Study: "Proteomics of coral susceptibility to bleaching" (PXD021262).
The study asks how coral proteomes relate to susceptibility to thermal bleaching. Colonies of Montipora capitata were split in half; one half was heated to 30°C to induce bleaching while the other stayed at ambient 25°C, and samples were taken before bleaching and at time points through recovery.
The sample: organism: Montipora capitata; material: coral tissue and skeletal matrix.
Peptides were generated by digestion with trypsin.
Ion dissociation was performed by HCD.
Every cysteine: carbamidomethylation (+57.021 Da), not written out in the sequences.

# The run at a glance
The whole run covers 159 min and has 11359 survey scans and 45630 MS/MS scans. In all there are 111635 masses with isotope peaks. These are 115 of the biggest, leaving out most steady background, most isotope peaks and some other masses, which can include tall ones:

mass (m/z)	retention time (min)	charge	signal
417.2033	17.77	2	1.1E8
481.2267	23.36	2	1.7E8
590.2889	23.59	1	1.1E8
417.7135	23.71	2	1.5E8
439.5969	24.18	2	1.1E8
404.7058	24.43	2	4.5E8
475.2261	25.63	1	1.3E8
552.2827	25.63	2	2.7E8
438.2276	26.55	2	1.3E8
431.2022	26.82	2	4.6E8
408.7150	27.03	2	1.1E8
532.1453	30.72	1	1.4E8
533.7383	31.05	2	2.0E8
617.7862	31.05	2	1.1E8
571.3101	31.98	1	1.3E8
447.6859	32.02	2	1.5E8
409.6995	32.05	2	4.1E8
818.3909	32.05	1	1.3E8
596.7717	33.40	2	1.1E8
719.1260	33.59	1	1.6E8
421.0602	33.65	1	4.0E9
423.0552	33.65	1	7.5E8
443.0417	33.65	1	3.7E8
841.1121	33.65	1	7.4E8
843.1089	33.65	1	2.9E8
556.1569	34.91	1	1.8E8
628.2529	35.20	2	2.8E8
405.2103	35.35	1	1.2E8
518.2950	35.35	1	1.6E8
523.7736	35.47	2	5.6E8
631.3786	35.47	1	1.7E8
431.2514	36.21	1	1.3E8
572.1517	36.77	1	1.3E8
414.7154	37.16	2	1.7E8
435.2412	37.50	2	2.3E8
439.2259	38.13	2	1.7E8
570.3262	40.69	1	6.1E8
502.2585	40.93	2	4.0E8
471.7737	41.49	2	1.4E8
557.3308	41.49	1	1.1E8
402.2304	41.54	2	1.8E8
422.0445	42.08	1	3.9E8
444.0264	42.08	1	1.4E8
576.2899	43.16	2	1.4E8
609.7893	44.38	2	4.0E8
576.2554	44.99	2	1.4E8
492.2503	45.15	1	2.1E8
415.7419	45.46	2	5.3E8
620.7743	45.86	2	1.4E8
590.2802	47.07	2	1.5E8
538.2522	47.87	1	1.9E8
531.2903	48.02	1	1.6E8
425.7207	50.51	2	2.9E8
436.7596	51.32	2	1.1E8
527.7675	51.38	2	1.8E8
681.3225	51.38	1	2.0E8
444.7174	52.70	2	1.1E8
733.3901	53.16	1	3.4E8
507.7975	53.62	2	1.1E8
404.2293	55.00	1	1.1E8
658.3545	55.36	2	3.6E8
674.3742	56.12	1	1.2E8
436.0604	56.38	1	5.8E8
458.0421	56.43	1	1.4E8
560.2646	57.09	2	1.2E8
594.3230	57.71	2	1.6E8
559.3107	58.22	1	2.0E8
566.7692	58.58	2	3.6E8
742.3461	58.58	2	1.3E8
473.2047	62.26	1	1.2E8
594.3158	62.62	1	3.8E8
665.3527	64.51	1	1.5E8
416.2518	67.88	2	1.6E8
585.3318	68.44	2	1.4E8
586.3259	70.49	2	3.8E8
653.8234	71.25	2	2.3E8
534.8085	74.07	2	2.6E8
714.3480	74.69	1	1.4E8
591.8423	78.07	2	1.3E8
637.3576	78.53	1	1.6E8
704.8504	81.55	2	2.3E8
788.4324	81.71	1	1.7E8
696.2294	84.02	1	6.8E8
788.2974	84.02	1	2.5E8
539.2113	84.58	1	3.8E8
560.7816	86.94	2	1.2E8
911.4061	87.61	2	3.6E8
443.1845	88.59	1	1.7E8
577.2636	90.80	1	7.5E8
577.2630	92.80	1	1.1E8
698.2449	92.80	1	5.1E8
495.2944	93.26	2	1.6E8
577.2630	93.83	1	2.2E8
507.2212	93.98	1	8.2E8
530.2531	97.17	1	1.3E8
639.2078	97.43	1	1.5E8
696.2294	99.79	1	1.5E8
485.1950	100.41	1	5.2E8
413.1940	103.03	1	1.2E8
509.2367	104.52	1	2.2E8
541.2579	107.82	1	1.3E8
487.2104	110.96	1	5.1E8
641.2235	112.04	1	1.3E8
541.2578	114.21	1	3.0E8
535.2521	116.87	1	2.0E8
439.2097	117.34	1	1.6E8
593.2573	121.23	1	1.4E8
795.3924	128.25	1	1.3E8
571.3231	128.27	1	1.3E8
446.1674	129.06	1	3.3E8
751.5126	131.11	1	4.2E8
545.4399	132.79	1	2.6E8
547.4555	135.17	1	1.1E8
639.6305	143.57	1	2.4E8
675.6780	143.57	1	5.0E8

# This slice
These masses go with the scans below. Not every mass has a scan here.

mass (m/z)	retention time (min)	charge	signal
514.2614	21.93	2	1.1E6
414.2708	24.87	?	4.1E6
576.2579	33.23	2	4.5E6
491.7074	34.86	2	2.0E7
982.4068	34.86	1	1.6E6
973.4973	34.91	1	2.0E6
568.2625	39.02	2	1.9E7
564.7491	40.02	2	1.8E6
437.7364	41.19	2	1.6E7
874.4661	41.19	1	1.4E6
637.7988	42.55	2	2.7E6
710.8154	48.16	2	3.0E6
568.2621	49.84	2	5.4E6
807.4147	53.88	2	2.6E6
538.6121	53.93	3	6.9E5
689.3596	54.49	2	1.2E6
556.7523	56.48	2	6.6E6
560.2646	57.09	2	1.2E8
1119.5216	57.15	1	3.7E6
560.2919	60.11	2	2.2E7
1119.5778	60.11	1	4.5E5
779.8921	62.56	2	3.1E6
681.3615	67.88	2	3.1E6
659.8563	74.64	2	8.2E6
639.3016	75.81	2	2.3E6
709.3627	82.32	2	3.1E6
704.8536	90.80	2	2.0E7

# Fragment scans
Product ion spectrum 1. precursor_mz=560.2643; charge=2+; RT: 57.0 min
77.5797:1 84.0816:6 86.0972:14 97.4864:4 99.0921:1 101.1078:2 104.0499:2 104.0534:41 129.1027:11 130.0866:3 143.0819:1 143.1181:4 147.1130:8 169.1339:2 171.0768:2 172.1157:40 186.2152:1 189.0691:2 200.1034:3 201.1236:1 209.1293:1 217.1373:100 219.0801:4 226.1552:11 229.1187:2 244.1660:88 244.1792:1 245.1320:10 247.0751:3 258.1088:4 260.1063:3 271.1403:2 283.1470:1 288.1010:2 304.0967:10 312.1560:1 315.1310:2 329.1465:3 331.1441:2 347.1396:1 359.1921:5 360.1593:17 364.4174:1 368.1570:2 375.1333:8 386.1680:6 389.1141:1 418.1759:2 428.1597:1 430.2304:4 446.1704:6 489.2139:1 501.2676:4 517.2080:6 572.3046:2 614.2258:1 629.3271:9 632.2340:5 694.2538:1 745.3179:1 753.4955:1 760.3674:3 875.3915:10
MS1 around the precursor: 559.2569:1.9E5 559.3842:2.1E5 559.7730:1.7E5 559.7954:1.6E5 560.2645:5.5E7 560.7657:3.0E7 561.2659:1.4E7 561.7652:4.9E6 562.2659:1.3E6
Fragment assignments: 147.11 is y1; 244.17 is y2; 359.19 is y3; 430.23 is y4; 501.27 is y5; 572.30 is y6; 629.33 is y7; 760.37 is y8; 875.39 is y9; 245.13 is b2; 360.16 is b3; 129.10 is y1-18; 130.09 is y1-17; 226.16 is y2-18; 217.14 is a2; 143.08 is internal-AA; 189.07 is internal-MG; 200.10 is internal-GAA; 201.12 is internal-ID-28; 219.08 is internal-DM-28; 229.12 is internal-ID; 247.08 is internal-DM; 258.11 is internal-AAD; 260.11 is internal-MGA; 271.14 is internal-GAAA; 304.10 is internal-DMG; 329.15 is internal-AAAD; 331.14 is internal-MGAA; 375.13 is internal-DMGA; 84.08 is imm(K-17); 86.10 is imm(L/I); 101.11 is imm(K); 104.05 is imm(M)
Match: MIDMGAAADPK (firm)

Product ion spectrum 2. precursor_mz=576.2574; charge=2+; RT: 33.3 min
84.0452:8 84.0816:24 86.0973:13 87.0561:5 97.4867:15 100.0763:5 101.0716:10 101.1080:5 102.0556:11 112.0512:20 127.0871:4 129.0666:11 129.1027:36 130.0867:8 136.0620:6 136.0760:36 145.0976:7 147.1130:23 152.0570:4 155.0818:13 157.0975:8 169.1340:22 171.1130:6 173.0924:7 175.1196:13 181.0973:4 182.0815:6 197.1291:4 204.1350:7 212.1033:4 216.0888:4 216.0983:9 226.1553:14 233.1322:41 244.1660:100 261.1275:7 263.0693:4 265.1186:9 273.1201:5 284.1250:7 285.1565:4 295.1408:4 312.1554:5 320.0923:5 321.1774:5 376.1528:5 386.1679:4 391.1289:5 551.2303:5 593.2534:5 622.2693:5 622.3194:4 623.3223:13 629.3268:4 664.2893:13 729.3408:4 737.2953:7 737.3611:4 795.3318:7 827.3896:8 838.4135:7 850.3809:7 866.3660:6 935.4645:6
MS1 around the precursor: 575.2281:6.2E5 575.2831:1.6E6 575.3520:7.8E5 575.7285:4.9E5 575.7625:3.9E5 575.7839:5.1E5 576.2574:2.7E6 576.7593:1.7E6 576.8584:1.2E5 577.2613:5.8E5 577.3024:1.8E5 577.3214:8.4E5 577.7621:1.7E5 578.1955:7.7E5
Compared with scan 1, the neutral mass is about 31.99 Da heavier. Shared peaks include that scan's y1, y2 and y7.
Fragment assignments: 147.11 is y1; 244.17 is y2; 629.33 is y7; 261.13 is b2; 376.15 is b3; 129.10 is y1-18; 130.09 is y1-17; 226.16 is y2-18; 827.39 is y9-64; 197.13 is b2-64; 312.16 is b3-64; 233.13 is a2; 284.13 is internal-ADP; 320.09 is internal-DM(+15.99)G; 391.13 is internal-DM(+15.99)GA; 84.08 is imm(K-17); 86.10 is imm(L/I); 101.11 is imm(K)
Match: M(+15.99)IDM(+15.99)GAAADPK (firm)

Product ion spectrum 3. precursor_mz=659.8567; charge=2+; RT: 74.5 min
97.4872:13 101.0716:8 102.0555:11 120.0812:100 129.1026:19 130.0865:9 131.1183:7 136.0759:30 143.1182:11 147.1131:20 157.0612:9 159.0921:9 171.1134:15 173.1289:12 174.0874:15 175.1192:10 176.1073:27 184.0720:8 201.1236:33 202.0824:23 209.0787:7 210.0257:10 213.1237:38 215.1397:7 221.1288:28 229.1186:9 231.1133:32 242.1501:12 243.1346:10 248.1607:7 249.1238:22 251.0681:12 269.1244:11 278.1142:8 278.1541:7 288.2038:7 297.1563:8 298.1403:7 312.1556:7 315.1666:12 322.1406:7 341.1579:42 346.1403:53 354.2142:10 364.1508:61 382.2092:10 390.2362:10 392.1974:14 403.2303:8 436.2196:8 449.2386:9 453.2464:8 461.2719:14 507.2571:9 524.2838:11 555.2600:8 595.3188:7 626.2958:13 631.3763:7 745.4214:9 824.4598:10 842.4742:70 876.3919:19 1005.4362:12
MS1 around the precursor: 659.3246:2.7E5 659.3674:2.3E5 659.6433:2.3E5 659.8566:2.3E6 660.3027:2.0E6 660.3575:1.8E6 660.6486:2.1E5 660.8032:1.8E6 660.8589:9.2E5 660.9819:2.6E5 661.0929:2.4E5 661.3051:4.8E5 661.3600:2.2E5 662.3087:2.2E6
Fragment assignments: 147.11 is y1; 248.16 is y2; 390.24 is y4; 461.27 is y5; 631.38 is y7; 745.42 is y8; 842.47 is y9; 249.12 is b2; 364.15 is b3; 129.10 is y1-18; 130.09 is y1-17; 824.46 is y9-18; 231.11 is b2-18; 346.14 is b3-18; 221.13 is a2; 143.12 is internal-GL-28; 171.11 is internal-GL; 201.12 is internal-DI-28; 229.12 is internal-DI; 242.15 is internal-GLA; 269.12 is internal-PNG; 315.17 is internal-AAAT; 382.21 is internal-IPNG; 453.25 is internal-PNGLA; 524.28 is internal-PNGLAA; 120.08 is imm(F)
Match: FTDIPNGLAAATK (firm)

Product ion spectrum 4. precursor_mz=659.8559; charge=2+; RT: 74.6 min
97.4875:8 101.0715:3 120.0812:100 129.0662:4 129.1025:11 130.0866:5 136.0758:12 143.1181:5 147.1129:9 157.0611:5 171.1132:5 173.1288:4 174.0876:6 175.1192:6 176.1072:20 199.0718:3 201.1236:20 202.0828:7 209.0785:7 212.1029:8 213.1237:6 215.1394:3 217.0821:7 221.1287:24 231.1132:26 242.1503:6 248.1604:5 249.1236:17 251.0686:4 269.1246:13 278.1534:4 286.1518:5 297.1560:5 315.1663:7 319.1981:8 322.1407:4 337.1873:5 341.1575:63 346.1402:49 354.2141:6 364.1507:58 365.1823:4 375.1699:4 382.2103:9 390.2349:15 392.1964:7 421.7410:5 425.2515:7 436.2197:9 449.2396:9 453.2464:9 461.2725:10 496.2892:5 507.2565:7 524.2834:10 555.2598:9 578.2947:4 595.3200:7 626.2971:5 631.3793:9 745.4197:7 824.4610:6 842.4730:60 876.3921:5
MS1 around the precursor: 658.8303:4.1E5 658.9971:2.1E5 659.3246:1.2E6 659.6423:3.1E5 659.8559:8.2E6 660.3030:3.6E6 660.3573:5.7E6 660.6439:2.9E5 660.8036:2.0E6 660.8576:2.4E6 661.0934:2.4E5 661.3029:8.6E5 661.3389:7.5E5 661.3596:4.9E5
The same precursor as scan 3 and at about the same time. Shared peaks include scan 3's b3, y1, y2, y4, y5, y7, y8 and y9.
Fragment assignments: 147.11 is y1; 248.16 is y2; 319.20 is y3; 390.23 is y4; 461.27 is y5; 631.38 is y7; 745.42 is y8; 842.47 is y9; 421.74 is y9^2; 249.12 is b2; 364.15 is b3; 129.10 is y1-18; 130.09 is y1-17; 824.46 is y9-18; 231.11 is b2-18; 346.14 is b3-18; 221.13 is a2; 143.12 is internal-GL-28; 171.11 is internal-GL; 199.07 is internal-TD-18; 212.10 is internal-PN; 217.08 is internal-TD; 242.15 is internal-GLA; 269.12 is internal-PNG; 315.17 is internal-AAAT; 382.21 is internal-IPNG; 453.25 is internal-PNGLA; 524.28 is internal-PNGLAA; 120.08 is imm(F)
Match: FTDIPNGLAAATK (firm)

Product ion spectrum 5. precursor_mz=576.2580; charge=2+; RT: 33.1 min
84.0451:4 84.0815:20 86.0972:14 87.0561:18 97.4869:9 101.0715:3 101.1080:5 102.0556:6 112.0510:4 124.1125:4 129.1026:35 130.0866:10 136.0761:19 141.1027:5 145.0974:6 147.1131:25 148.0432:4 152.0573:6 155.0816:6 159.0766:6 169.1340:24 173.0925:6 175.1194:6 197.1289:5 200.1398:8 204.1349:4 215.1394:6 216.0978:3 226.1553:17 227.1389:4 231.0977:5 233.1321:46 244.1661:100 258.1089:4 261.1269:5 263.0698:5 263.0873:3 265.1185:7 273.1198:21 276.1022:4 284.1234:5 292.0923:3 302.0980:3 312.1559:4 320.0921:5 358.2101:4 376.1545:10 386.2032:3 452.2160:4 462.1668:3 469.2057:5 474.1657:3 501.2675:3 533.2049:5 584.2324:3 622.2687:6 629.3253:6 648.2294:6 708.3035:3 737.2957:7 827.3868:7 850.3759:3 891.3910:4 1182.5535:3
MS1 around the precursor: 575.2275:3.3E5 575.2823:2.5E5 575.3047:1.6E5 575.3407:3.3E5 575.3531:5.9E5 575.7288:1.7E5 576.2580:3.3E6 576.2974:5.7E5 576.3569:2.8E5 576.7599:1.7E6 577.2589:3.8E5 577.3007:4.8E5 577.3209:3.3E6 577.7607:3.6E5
The same precursor as scan 2 and at about the same time. Recurring here: that scan's b2, b3, y1, y2 and y7.
Fragment assignments: 147.11 is y1; 244.17 is y2; 501.27 is y5; 629.33 is y7; 891.39 is y9; 261.13 is b2; 376.15 is b3; 129.10 is y1-18; 130.09 is y1-17; 226.16 is y2-18; 227.14 is y2-17; 827.39 is y9-64; 197.13 is b2-64; 312.16 is b3-64; 233.13 is a2; 258.11 is internal-AAD; 276.10 is internal-M(+15.99)GA; 284.12 is internal-ADP; 320.09 is internal-DM(+15.99)G; 84.08 is imm(K-17); 86.10 is imm(L/I); 101.11 is imm(K)
Match: M(+15.99)IDM(+15.99)GAAADPK (firm)

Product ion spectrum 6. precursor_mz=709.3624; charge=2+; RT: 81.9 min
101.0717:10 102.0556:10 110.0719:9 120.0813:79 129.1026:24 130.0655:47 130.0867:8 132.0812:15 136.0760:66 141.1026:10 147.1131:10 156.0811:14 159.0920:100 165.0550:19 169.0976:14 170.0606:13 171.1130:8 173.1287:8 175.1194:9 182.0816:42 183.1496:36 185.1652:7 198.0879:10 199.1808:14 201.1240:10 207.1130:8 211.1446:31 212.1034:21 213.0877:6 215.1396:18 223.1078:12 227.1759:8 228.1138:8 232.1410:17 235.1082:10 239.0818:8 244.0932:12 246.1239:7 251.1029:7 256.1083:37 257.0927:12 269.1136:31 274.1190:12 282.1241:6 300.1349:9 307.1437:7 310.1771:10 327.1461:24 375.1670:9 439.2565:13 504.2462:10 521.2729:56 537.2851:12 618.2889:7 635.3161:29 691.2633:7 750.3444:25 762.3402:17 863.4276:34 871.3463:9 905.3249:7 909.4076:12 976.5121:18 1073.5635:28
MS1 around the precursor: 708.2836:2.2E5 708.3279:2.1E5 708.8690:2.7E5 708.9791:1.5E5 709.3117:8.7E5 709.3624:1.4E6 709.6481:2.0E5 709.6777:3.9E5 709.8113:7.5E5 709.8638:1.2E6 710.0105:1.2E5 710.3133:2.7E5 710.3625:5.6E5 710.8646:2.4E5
Fragment assignments: 147.11 is y1; 310.18 is y2; 521.27 is y4; 635.32 is y5; 750.34 is y6; 863.43 is y7; 976.51 is y8; 1073.56 is y9; 537.29 is y9^2; 274.12 is b2; 129.10 is y1-18; 130.09 is y1-17; 504.25 is y4-17; 618.29 is y5-17; 256.11 is b2-18; 327.15 is b3-18; 246.12 is a2; 141.10 is internal-AP-28; 169.10 is internal-AP; 183.15 is internal-PL-28; 199.18 is internal-LI-28; 211.14 is internal-PL; 212.10 is internal-NP; 227.18 is internal-LI; 375.17 is internal-PNY; 439.26 is internal-PLID; 136.08 is imm(Y); 159.09 is imm(W)
Match: WSAPLIDNPNYK (firm)

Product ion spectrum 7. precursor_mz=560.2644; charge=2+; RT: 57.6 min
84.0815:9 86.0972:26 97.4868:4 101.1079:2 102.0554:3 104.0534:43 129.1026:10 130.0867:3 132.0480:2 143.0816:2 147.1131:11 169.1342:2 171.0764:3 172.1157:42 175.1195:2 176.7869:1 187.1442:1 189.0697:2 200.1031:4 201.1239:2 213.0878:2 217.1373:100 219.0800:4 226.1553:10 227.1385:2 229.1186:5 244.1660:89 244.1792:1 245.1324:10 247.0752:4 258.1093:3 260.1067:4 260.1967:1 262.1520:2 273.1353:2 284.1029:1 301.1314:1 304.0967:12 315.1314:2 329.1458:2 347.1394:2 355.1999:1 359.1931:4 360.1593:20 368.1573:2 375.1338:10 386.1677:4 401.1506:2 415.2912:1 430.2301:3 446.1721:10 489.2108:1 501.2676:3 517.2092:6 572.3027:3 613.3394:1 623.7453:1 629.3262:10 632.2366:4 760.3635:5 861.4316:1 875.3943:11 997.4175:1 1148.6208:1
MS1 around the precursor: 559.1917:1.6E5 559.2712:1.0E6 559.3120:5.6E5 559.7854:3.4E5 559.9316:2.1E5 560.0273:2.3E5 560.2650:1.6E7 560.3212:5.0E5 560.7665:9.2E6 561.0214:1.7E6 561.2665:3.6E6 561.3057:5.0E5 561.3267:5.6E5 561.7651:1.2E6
The same precursor as scan 1. The peaks in common include scan 1's y2, y3, y4, y5, y6, y7, y8 and y9.
Fragment assignments: 147.11 is y1; 244.17 is y2; 359.19 is y3; 430.23 is y4; 501.27 is y5; 572.30 is y6; 629.33 is y7; 760.36 is y8; 875.39 is y9; 245.13 is b2; 360.16 is b3; 129.10 is y1-18; 130.09 is y1-17; 226.16 is y2-18; 227.14 is y2-17; 217.14 is a2; 143.08 is internal-AA; 189.07 is internal-MG; 200.10 is internal-GAA; 201.12 is internal-ID-28; 213.09 is internal-DP; 219.08 is internal-DM-28; 229.12 is internal-ID; 247.08 is internal-DM; 258.11 is internal-AAD; 260.11 is internal-MGA; 304.10 is internal-DMG; 329.15 is internal-AAAD; 375.13 is internal-DMGA; 84.08 is imm(K-17); 86.10 is imm(L/I); 101.11 is imm(K); 104.05 is imm(M)
Match: MIDMGAAADPK (firm)

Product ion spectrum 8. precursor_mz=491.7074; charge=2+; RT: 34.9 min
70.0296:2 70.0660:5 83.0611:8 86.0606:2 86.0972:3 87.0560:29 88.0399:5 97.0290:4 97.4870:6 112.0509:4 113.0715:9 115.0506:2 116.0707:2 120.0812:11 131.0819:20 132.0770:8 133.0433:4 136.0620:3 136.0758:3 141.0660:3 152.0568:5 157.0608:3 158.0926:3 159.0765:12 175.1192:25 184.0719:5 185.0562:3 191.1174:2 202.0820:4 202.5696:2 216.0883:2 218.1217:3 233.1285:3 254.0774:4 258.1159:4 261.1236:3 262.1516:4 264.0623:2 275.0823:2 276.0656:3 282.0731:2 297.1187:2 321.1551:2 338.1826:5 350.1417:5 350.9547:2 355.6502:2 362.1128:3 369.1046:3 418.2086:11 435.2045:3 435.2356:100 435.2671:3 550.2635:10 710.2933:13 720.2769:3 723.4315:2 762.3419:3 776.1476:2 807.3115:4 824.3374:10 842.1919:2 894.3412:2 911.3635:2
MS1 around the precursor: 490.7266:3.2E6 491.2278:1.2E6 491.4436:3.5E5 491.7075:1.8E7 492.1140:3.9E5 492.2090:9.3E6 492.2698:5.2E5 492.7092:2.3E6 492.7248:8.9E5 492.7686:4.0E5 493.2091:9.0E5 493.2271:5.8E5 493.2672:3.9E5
Fragment assignments: 175.12 is y1; 338.18 is y2; 435.24 is y3; 550.26 is y4; 710.29 is y5; 355.65 is y5^2; 824.34 is y6; 911.36 is y7; 159.08 is b2; 158.09 is y1-17; 321.16 is y2-17; 418.21 is y3-17; 807.31 is y6-17; 894.34 is y7-17; 141.07 is b2-18; 131.08 is a2; 184.07 is internal-SN-18; 202.08 is internal-SN; 233.13 is internal-PY-28; 261.12 is internal-PY; 275.08 is internal-NC; 276.07 is internal-CD; 362.11 is internal-SNC; 70.07 is imm(P); 87.06 is imm(N); 88.04 is imm(D); 133.04 is imm(C(cam)); 136.08 is imm(Y)
Match: ASNCDPYR (firm)

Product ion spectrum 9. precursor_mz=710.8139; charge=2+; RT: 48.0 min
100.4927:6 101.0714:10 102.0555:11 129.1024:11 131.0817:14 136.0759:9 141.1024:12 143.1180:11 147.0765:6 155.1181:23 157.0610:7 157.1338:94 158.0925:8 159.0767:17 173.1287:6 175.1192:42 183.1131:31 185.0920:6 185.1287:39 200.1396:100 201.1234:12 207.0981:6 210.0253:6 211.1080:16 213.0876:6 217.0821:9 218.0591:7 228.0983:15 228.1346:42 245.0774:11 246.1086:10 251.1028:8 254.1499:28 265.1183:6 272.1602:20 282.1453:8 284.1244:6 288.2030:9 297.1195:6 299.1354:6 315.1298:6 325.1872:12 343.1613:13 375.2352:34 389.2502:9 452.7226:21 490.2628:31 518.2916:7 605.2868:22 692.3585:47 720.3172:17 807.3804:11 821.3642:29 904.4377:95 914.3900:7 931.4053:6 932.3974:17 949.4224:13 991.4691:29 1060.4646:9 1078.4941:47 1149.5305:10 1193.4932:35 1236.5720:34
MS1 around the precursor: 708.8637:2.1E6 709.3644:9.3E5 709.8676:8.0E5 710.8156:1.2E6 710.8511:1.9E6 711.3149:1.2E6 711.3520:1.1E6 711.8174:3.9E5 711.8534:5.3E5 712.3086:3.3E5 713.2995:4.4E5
Fragment assignments: 175.12 is y1; 288.20 is y2; 375.24 is y3; 490.26 is y4; 605.29 is y5; 720.32 is y6; 821.36 is y7; 949.42 is y8; 1193.49 is y10; 228.13 is b2; 343.16 is b3; 158.09 is y1-17; 931.41 is y8-18; 932.40 is y8-17; 1060.46 is y9-18; 211.11 is b2-17; 200.14 is a2; 101.07 is imm(Q); 102.06 is imm(E)
Match: NLDEQTDDDSLR (firm)

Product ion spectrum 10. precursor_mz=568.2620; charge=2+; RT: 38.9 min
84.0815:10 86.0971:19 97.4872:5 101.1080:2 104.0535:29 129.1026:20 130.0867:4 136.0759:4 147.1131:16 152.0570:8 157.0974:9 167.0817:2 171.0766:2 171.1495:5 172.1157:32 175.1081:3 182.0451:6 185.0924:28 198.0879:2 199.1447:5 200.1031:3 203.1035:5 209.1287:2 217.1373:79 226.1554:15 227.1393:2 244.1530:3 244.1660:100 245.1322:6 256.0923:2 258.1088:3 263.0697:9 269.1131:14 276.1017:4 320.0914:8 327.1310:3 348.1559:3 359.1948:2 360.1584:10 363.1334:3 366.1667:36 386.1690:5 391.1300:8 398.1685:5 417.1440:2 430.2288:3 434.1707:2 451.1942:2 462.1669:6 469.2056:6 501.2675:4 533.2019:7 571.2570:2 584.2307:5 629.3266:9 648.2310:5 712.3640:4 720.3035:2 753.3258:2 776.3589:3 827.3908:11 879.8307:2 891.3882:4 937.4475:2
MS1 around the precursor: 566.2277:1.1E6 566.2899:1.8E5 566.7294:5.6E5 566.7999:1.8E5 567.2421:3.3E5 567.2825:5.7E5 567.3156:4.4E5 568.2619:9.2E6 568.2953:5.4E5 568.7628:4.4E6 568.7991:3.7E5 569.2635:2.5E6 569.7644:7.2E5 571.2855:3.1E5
Relative to scan 2, the neutral mass is about 15.99 Da lighter. Shared peaks include scan 2's y1, y2 and y7. Shifted by that mass: that scan's b2 to 245.13, b3 to 360.16.
Fragment assignments: 147.11 is y1; 244.17 is y2; 359.19 is y3; 430.23 is y4; 501.27 is y5; 629.33 is y7; 776.36 is y8; 891.39 is y9; 245.13 is b2; 360.16 is b3; 129.10 is y1-18; 130.09 is y1-17; 226.16 is y2-18; 227.14 is y2-17; 712.36 is y8-64; 827.39 is y9-64; 571.26 is b6-64; 217.14 is a2; 200.10 is internal-GAA; 258.11 is internal-AAD; 263.07 is internal-DM(+15.99); 276.10 is internal-M(+15.99)GA; 320.09 is internal-DM(+15.99)G; 391.13 is internal-DM(+15.99)GA; 84.08 is imm(K-17); 86.10 is imm(L/I); 101.11 is imm(K); 104.05 is imm(M)
Match: MIDM(+15.99)GAAADPK (firm)

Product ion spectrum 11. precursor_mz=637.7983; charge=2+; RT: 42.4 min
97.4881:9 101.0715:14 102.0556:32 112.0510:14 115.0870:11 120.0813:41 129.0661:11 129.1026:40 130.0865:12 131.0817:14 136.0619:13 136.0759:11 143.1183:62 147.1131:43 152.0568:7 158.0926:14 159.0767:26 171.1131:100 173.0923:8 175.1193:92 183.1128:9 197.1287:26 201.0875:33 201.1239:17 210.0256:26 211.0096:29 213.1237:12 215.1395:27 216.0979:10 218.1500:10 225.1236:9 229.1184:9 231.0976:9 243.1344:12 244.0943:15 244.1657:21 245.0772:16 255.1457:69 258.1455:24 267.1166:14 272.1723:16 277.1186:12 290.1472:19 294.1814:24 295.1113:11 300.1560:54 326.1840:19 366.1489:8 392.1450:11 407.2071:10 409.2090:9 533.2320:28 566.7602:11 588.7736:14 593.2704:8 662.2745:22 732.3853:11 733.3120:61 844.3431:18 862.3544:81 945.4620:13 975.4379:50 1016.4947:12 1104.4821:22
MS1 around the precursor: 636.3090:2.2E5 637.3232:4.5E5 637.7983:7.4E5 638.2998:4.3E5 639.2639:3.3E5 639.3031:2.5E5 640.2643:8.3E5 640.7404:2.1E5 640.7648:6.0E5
Fragment assignments: 175.12 is y1; 290.15 is y2; 533.23 is y4; 662.27 is y5; 733.31 is y6; 862.35 is y7; 975.44 is y8; 1104.48 is y9; 171.11 is b2; 300.16 is b3; 158.09 is y1-17; 844.34 is y7-18; 143.12 is a2; 173.09 is internal-AE-28; 201.09 is internal-AE; 215.14 is internal-EI-28; 216.10 is internal-EN-28; 225.12 is internal-EI-18; 243.13 is internal-EI; 244.09 is internal-EN; 245.08 is internal-ED; 102.06 is imm(E)
Match: VAEIEAENEDR (firm)

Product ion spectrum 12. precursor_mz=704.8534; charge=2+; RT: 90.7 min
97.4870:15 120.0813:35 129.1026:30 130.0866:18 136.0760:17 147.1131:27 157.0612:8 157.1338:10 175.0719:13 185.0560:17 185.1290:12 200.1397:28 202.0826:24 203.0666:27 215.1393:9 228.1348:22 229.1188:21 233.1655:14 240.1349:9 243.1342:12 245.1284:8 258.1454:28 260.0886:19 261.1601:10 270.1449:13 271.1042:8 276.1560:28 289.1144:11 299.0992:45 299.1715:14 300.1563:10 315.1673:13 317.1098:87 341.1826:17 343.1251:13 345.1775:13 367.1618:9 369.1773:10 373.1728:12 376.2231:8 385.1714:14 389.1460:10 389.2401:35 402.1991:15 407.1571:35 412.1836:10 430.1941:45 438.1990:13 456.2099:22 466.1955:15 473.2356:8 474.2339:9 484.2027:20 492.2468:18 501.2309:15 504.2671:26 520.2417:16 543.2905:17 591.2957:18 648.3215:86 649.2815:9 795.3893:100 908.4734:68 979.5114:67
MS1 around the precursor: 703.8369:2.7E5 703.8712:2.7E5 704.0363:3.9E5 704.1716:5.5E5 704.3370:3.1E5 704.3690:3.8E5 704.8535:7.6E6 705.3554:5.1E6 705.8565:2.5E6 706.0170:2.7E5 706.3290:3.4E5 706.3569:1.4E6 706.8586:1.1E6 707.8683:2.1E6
Fragment assignments: 147.11 is y1; 276.16 is y2; 504.27 is y4; 591.30 is y5; 648.32 is y6; 795.39 is y7; 908.47 is y8; 979.51 is y9; 203.07 is b2; 317.11 is b3; 430.19 is b4; 501.23 is b5; 129.10 is y1-18; 130.09 is y1-17; 258.15 is y2-18; 185.06 is b2-18; 299.10 is b3-18; 412.18 is b4-18; 484.20 is b5-17; 175.07 is a2; 289.11 is a3; 402.20 is a4; 473.24 is a5; 157.13 is internal-LA-28; 185.13 is internal-LA; 200.14 is internal-NL-28; 202.08 is internal-SN; 228.13 is internal-NL; 229.12 is internal-D(+14.02)V; 233.17 is internal-LF-28; 261.16 is internal-LF; 299.17 is internal-NLA; 315.17 is internal-SNL; 373.17 is internal-GSD(+14.02)V; 120.08 is imm(F)
Match: DSNLALFGSD(+14.02)VEK (tentative)

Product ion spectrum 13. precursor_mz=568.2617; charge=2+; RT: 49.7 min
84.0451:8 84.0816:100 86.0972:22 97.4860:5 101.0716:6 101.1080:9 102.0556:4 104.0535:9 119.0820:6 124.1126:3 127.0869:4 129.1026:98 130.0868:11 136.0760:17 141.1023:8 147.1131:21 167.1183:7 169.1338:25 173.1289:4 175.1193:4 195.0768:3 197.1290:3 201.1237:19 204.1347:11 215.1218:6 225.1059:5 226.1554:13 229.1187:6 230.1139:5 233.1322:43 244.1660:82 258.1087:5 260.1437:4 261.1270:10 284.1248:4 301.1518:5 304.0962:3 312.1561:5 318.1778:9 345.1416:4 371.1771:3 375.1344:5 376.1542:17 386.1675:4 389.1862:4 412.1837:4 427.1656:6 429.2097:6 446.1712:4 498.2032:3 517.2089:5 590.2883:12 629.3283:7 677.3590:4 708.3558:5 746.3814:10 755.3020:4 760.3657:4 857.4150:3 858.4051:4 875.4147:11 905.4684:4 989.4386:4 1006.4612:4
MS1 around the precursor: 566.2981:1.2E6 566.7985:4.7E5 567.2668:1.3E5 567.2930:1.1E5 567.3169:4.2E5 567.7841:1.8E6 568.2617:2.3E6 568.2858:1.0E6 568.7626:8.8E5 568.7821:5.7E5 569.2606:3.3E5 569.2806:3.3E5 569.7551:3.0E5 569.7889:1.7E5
Same precursor as scan 10, but 11 min later. A modification may sit on another residue here, which would move the fragments between the two sites. The peaks in common include that scan's y1, y2 and y7.
Fragment assignments: 147.11 is y1; 244.17 is y2; 629.33 is y7; 760.37 is y8; 261.13 is b2; 376.15 is b3; 129.10 is y1-18; 130.09 is y1-17; 226.16 is y2-18; 197.13 is b2-64; 312.16 is b3-64; 233.13 is a2; 258.11 is internal-AAD; 284.12 is internal-ADP; 304.10 is internal-DMG; 375.13 is internal-DMGA; 84.08 is imm(K-17); 86.10 is imm(L/I); 101.11 is imm(K); 104.05 is imm(M)
Match: M(+15.99)IDMGAAADPK (firm)

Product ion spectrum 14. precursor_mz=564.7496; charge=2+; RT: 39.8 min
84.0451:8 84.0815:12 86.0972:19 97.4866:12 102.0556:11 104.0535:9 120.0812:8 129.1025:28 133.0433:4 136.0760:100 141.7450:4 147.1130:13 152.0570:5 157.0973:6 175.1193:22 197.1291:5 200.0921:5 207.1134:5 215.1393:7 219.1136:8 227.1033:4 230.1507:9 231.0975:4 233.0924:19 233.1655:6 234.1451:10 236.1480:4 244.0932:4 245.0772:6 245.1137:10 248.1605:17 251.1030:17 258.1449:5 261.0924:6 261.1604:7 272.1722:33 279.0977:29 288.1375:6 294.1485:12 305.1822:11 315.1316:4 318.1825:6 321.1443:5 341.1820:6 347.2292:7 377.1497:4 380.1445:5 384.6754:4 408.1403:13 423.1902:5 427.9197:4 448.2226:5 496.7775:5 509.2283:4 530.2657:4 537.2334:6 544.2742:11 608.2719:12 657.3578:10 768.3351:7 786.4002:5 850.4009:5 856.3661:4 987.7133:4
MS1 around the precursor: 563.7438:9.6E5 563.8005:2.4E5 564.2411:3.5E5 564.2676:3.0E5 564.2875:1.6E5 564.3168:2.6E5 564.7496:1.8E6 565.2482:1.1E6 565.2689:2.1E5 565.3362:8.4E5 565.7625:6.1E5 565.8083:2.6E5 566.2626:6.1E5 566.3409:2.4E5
Fragment assignments: 147.11 is y1; 294.15 is y2; 423.19 is y3; 537.23 is y4; 608.27 is y5; 850.40 is y7; 279.10 is b2; 408.14 is b3; 129.10 is y1-18; 230.15 is y2-64; 544.27 is y5-64; 657.36 is y6-64; 786.40 is y7-64; 251.10 is a2; 380.14 is a3; 315.13 is internal-ANE; 84.05 is imm(E-18); 84.08 is imm(K-17); 86.10 is imm(L/I); 102.06 is imm(E); 104.05 is imm(M); 136.08 is imm(Y)
Match: YDEIANEM(+15.99)K (firm)

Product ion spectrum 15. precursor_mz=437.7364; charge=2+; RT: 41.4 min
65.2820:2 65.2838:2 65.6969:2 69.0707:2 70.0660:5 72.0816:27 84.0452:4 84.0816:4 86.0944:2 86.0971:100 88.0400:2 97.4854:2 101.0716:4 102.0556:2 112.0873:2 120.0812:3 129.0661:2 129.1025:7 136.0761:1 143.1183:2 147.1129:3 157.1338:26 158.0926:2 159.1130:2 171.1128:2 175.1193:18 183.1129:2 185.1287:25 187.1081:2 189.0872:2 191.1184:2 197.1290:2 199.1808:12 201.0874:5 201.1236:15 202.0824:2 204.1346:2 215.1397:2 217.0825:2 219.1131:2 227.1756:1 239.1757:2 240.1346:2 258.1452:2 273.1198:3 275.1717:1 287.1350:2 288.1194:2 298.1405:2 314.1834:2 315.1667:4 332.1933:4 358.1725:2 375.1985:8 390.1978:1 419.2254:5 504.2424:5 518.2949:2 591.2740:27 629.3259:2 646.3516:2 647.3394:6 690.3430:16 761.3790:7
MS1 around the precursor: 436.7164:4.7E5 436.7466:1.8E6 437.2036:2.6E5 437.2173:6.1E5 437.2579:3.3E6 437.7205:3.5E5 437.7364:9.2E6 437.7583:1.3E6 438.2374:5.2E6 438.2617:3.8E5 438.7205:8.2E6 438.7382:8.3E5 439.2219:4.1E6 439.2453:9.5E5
Fragment assignments: 175.12 is y1; 375.20 is y3; 504.24 is y4; 591.27 is y5; 690.34 is y6; 761.38 is y7; 185.13 is b2; 158.09 is y1-17; 287.14 is y2-17; 358.17 is y3-17; 157.13 is a2; 143.12 is internal-AV-28; 159.11 is internal-VS-28; 171.11 is internal-AV; 187.11 is internal-VS; 189.09 is internal-SE-28; 201.09 is internal-EA; 217.08 is internal-SE; 240.13 is internal-AVS-18; 258.15 is internal-AVS; 288.12 is internal-SEA; 72.08 is imm(V); 84.05 is imm(E-18); 86.10 is imm(L/I); 102.06 is imm(E); 112.09 is imm(R-17)
Match: LAVSEAER (firm)

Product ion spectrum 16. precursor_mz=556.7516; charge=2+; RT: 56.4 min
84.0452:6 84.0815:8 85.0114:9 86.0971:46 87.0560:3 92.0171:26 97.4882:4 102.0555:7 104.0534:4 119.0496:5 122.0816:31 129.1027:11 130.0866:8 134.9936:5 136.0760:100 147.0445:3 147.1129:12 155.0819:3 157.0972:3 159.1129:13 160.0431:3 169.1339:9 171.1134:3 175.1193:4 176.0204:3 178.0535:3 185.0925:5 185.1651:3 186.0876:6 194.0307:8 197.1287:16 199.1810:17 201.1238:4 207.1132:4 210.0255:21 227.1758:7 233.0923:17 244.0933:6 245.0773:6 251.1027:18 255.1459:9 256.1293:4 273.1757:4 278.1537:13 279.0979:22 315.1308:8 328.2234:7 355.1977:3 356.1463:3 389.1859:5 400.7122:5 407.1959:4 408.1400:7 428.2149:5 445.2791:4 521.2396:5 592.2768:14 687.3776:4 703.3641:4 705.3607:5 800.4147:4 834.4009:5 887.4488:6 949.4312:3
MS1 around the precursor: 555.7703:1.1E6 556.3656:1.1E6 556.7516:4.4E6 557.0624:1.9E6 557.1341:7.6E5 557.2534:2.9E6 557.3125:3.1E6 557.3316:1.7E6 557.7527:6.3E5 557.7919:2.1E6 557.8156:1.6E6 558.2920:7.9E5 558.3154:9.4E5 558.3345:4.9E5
Against scan 14, this peptide measures about 16.00 Da lighter. Recurring here: that scan's b2, b3 and y1. Shifted by that mass: that scan's y2 to 278.15, y3 to 407.20, y4 to 521.24, y5 to 592.28, y7 to 834.40.
Fragment assignments: 147.11 is y1; 278.15 is y2; 407.20 is y3; 521.24 is y4; 592.28 is y5; 705.36 is y6; 834.40 is y7; 949.43 is y8; 279.10 is b2; 408.14 is b3; 129.10 is y1-18; 130.09 is y1-17; 389.19 is y3-18; 251.10 is a2; 186.09 is internal-AN; 244.09 is internal-NE; 245.08 is internal-DE; 315.13 is internal-ANE; 428.21 is internal-EIAN; 84.05 is imm(E-18); 84.08 is imm(K-17); 86.10 is imm(L/I); 87.06 is imm(N); 102.06 is imm(E); 104.05 is imm(M); 136.08 is imm(Y)
Match: YDEIANEMK (firm)

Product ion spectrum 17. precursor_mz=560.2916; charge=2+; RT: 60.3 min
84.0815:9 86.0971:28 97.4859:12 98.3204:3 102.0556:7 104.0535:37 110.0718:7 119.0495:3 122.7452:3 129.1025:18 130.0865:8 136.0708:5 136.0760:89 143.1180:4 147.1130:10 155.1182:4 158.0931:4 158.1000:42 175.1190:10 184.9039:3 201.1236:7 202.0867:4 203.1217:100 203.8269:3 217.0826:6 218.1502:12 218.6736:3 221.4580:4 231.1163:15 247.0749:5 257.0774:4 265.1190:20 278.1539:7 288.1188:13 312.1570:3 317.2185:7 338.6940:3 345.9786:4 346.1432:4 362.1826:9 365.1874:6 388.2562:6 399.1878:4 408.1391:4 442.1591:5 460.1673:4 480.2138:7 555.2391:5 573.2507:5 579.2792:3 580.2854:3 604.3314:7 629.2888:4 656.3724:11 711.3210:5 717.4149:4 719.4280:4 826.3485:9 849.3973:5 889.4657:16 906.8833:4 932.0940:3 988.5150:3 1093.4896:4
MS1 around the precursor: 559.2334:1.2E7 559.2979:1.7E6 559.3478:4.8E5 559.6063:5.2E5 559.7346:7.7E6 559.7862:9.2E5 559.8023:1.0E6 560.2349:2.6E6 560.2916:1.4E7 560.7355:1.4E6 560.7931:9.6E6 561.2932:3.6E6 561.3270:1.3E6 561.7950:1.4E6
Fragment assignments: 147.11 is y1; 218.15 is y2; 317.22 is y3; 388.26 is y4; 604.33 is y6; 717.41 is y7; 889.47 is y9; 231.12 is b2; 129.10 is y1-18; 130.09 is y1-17; 201.12 is y2-17; 203.12 is a2; 288.12 is internal-SEA; 84.08 is imm(K-17); 86.10 is imm(L/I); 102.06 is imm(E); 104.05 is imm(M)
Match: MVGDISEAVAK (firm)

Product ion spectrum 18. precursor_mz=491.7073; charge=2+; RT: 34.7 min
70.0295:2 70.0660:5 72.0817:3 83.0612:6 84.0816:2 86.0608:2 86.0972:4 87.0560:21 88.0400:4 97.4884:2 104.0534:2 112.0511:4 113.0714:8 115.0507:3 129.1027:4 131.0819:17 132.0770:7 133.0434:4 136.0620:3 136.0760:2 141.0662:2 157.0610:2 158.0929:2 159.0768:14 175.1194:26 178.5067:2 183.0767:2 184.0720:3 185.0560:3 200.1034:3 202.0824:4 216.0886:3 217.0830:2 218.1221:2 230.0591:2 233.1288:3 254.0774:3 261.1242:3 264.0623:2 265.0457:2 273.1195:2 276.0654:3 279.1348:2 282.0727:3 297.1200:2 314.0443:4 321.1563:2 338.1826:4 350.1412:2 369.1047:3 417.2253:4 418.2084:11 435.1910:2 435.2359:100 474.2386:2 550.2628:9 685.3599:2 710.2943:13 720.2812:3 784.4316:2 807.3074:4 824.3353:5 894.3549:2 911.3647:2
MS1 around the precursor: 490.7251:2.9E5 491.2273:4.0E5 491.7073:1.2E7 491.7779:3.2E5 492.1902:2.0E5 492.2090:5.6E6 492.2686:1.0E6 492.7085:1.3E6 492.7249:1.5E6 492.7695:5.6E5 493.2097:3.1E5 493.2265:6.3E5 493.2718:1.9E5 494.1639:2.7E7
The same precursor as scan 8 and at about the same time. Recurring here: that scan's b2, y1, y2, y3, y4, y5, y6 and y7.
Fragment assignments: 175.12 is y1; 338.18 is y2; 435.24 is y3; 550.26 is y4; 710.29 is y5; 824.34 is y6; 911.36 is y7; 159.08 is b2; 273.12 is b3; 158.09 is y1-17; 321.16 is y2-17; 417.23 is y3-18; 418.21 is y3-17; 807.31 is y6-17; 141.07 is b2-18; 131.08 is a2; 184.07 is internal-SN-18; 202.08 is internal-SN; 233.13 is internal-PY-28; 261.12 is internal-PY; 276.07 is internal-CD; 70.07 is imm(P); 87.06 is imm(N); 88.04 is imm(D); 133.04 is imm(C(cam)); 136.08 is imm(Y)
Match: ASNCDPYR (firm)

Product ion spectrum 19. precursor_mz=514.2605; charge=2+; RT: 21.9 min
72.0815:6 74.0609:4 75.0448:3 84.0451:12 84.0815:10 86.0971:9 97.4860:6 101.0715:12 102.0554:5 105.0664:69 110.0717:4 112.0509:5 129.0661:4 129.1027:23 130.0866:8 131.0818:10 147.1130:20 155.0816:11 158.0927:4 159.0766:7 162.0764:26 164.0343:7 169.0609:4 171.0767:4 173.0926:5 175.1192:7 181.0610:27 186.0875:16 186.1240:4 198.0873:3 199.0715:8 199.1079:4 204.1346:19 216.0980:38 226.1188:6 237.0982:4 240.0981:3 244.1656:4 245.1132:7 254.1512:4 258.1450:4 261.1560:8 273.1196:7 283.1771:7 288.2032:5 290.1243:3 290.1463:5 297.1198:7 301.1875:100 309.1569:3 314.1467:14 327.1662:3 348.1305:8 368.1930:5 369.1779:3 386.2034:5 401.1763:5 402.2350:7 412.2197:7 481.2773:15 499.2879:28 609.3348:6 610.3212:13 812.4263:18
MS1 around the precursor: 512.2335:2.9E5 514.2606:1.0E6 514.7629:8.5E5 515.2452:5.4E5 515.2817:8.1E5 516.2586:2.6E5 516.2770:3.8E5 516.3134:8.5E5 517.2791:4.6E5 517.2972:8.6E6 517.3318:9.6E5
Fragment assignments: 147.11 is y1; 204.13 is y2; 301.19 is y3; 402.24 is y4; 499.29 is y5; 812.43 is y8; 216.10 is b2; 273.12 is b3; 401.18 is b4; 129.10 is y1-18; 130.09 is y1-17; 186.12 is y2-18; 283.18 is y3-18; 481.28 is y5-18; 609.33 is y6-18; 610.32 is y6-17; 198.09 is b2-18; 199.07 is b2-17; 155.08 is internal-PG; 158.09 is internal-QG-28; 186.09 is internal-QG; 199.11 is internal-PT; 226.12 is internal-QP; 309.16 is internal-QPT-18; 314.15 is internal-QGQ; 327.17 is internal-QPT; 74.06 is imm(T); 84.05 is imm(Q-17); 84.08 is imm(K-17); 101.07 is imm(Q)
Match: SQGQQPTPGK (good)

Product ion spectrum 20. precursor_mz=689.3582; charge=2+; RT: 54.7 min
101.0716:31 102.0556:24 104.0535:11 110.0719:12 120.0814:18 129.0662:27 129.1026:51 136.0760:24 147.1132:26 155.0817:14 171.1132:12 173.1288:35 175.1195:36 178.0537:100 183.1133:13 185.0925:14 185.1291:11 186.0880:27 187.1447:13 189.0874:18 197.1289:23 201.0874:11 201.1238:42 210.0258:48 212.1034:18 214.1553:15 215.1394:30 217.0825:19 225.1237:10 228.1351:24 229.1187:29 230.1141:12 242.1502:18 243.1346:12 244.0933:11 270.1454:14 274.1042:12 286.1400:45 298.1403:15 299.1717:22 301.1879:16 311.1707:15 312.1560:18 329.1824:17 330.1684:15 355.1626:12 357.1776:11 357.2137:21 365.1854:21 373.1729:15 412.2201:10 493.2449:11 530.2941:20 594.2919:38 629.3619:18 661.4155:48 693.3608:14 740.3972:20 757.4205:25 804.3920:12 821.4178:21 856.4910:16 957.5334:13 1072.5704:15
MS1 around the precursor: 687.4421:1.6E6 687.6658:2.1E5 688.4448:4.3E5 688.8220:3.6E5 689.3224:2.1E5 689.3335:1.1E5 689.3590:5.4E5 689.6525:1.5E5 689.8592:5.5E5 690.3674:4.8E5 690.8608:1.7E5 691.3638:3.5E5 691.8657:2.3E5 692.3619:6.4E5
Fragment assignments: 147.11 is y1; 365.19 is y3; 493.24 is y4; 594.29 is y5; 693.36 is y6; 821.42 is y7; 129.07 is b2; 242.15 is b3; 357.18 is b4; 129.10 is y1-18; 201.12 is y2-17; 301.19 is y3-64; 530.29 is y5-64; 629.36 is y6-64; 757.42 is y7-64; 804.39 is y7-17; 856.49 is y8-64; 957.53 is y9-64; 1072.57 is y10-64; 101.07 is a2; 214.16 is a3; 329.18 is a4; 312.16 is internal-LDT-18; 330.17 is internal-LDT; 104.05 is imm(M)
Match: GALDTVQVTQM(+15.99)AK (firm)

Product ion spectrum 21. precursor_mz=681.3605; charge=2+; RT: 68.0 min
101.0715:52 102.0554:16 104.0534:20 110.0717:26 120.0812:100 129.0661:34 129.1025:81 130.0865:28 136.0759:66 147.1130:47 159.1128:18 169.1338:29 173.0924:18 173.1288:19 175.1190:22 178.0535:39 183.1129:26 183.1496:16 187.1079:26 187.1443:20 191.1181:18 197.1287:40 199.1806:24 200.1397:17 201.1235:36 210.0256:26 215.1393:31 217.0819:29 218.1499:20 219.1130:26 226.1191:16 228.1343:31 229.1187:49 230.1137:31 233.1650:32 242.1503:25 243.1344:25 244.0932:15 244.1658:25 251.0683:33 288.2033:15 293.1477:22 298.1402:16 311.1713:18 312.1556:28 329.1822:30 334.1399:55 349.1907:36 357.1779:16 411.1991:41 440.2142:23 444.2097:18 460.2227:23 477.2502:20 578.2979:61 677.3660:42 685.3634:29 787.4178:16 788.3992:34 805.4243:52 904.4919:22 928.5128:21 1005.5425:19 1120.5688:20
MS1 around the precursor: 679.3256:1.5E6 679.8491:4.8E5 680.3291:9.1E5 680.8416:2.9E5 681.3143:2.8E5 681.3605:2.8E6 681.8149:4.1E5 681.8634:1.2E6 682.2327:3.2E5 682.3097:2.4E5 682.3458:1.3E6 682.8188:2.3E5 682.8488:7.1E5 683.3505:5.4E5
Relative to scan 20, this peptide measures about 16.00 Da lighter. The peaks in common include that scan's b2, b3, b4 and y1. Moved by the same mass: scan 20's y3 to 349.19, y4 to 477.25, y5 to 578.30, y6 to 677.37, y7 to 805.42.
Fragment assignments: 147.11 is y1; 218.15 is y2; 349.19 is y3; 477.25 is y4; 578.30 is y5; 677.37 is y6; 805.42 is y7; 904.49 is y8; 1005.54 is y9; 1120.57 is y10; 129.07 is b2; 242.15 is b3; 357.18 is b4; 129.10 is y1-18; 130.09 is y1-17; 200.14 is y2-18; 201.12 is y2-17; 460.22 is y4-17; 787.42 is y7-18; 788.40 is y7-17; 440.21 is b5-18; 101.07 is a2; 329.18 is a4; 444.21 is internal-DTVQ; 104.05 is imm(M)
Match: GALDTVQVTQMAK (firm)

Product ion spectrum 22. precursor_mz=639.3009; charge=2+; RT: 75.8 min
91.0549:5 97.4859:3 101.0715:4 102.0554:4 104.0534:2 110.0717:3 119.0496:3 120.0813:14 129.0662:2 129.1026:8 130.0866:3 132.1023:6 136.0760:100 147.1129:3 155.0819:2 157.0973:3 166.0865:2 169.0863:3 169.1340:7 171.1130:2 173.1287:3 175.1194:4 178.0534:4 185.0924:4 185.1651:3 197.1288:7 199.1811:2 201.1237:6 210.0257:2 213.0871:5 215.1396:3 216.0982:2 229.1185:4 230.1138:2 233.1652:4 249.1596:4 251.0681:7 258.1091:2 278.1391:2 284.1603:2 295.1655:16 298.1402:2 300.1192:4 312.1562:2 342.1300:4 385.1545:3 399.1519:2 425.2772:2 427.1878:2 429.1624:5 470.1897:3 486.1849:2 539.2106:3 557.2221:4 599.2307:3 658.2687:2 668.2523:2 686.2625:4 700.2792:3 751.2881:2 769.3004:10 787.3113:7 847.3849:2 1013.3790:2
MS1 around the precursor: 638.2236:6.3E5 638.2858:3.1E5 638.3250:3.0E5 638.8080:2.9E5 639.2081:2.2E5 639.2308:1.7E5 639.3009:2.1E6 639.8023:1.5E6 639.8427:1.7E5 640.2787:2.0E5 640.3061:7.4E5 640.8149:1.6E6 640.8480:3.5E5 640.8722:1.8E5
Fragment assignments: 132.10 is y1; 295.17 is y2; 185.09 is b2; 300.12 is b3; 429.16 is b4; 486.18 is b5; 557.22 is b6; 686.26 is b7; 787.31 is b8; 539.21 is b6-18; 668.25 is b7-18; 769.30 is b8-18; 157.10 is a2; 658.27 is a7; 101.07 is internal-GA-28; 129.07 is internal-GA; 169.13 is internal-PV-28; 197.13 is internal-PV; 213.09 is internal-PD; 258.11 is internal-EGA; 342.13 is internal-PDE; 399.15 is internal-PDEG; 470.19 is internal-PDEGA; 599.23 is internal-PDEGAE; 102.06 is imm(E); 136.08 is imm(Y)
Match: SPDEGAETPVYL (firm)

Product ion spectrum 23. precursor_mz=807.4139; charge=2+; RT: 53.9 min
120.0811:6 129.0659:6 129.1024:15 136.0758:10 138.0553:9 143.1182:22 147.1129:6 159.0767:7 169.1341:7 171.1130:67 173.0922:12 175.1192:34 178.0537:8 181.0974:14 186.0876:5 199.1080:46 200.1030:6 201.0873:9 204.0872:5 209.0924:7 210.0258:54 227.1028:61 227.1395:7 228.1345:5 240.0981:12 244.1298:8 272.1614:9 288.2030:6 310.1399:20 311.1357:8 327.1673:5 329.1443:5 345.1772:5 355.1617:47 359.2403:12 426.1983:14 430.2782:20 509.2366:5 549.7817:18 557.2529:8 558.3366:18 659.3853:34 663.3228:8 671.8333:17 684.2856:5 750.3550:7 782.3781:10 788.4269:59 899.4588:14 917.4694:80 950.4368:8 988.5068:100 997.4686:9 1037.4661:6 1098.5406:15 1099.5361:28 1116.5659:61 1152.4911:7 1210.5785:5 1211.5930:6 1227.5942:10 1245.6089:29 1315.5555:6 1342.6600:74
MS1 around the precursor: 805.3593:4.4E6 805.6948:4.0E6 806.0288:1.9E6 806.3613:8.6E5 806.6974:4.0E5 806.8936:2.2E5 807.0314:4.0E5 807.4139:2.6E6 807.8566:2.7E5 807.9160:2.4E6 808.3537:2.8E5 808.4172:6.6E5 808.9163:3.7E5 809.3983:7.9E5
Fragment assignments: 175.12 is y1; 288.20 is y2; 359.24 is y3; 430.28 is y4; 558.34 is y5; 659.39 is y6; 788.43 is y7; 917.47 is y8; 988.51 is y9; 1116.57 is y10; 1245.61 is y11; 1342.66 is y12; 671.83 is y12^2; 171.11 is b2; 272.16 is b3; 899.46 is y8-18; 1099.54 is y10-17; 549.78 is y10-18^2; 1227.59 is y11-18; 663.32 is y12-17^2; 143.12 is a2; 173.09 is internal-AT; 181.10 is internal-TP-18; 199.11 is internal-TP; 200.10 is internal-QA; 201.09 is internal-AE; 209.09 is internal-PE-18; 227.10 is internal-PE; 311.14 is internal-EQA-18; 329.14 is internal-EQA; 355.16 is internal-PEQ; 426.20 is internal-PEQA; 684.29 is internal-PEQAEE
Match: VATPEQAEETQAAIR (firm)

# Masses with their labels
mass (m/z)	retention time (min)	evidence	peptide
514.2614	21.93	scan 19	SQGQQPTPGK
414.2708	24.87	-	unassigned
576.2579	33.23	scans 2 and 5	M(+15.99)IDM(+15.99)GAAADPK
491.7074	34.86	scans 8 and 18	ASNCDPYR
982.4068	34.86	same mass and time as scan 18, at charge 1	ASNCDPYR
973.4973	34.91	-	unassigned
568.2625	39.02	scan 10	MIDM(+15.99)GAAADPK
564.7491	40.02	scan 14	YDEIANEM(+15.99)K
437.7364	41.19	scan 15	LAVSEAER
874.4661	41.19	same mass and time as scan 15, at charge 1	LAVSEAER
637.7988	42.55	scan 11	VAEIEAENEDR
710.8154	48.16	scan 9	NLDEQTDDDSLR
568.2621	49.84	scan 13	M(+15.99)IDMGAAADPK
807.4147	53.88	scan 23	VATPEQAEETQAAIR
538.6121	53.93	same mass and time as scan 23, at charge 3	VATPEQAEETQAAIR
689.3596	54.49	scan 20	GALDTVQVTQM(+15.99)AK
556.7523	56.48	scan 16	YDEIANEMK
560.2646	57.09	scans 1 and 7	MIDMGAAADPK
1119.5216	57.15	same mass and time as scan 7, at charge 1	MIDMGAAADPK
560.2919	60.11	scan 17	MVGDISEAVAK
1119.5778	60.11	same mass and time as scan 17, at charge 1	MVGDISEAVAK
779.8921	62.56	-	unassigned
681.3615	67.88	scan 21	GALDTVQVTQMAK
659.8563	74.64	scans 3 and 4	FTDIPNGLAAATK
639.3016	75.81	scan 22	SPDEGAETPVYL
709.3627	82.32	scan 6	WSAPLIDNPNYK
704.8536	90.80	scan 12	DSNLALFGSD(+14.02)VEK (uncertain)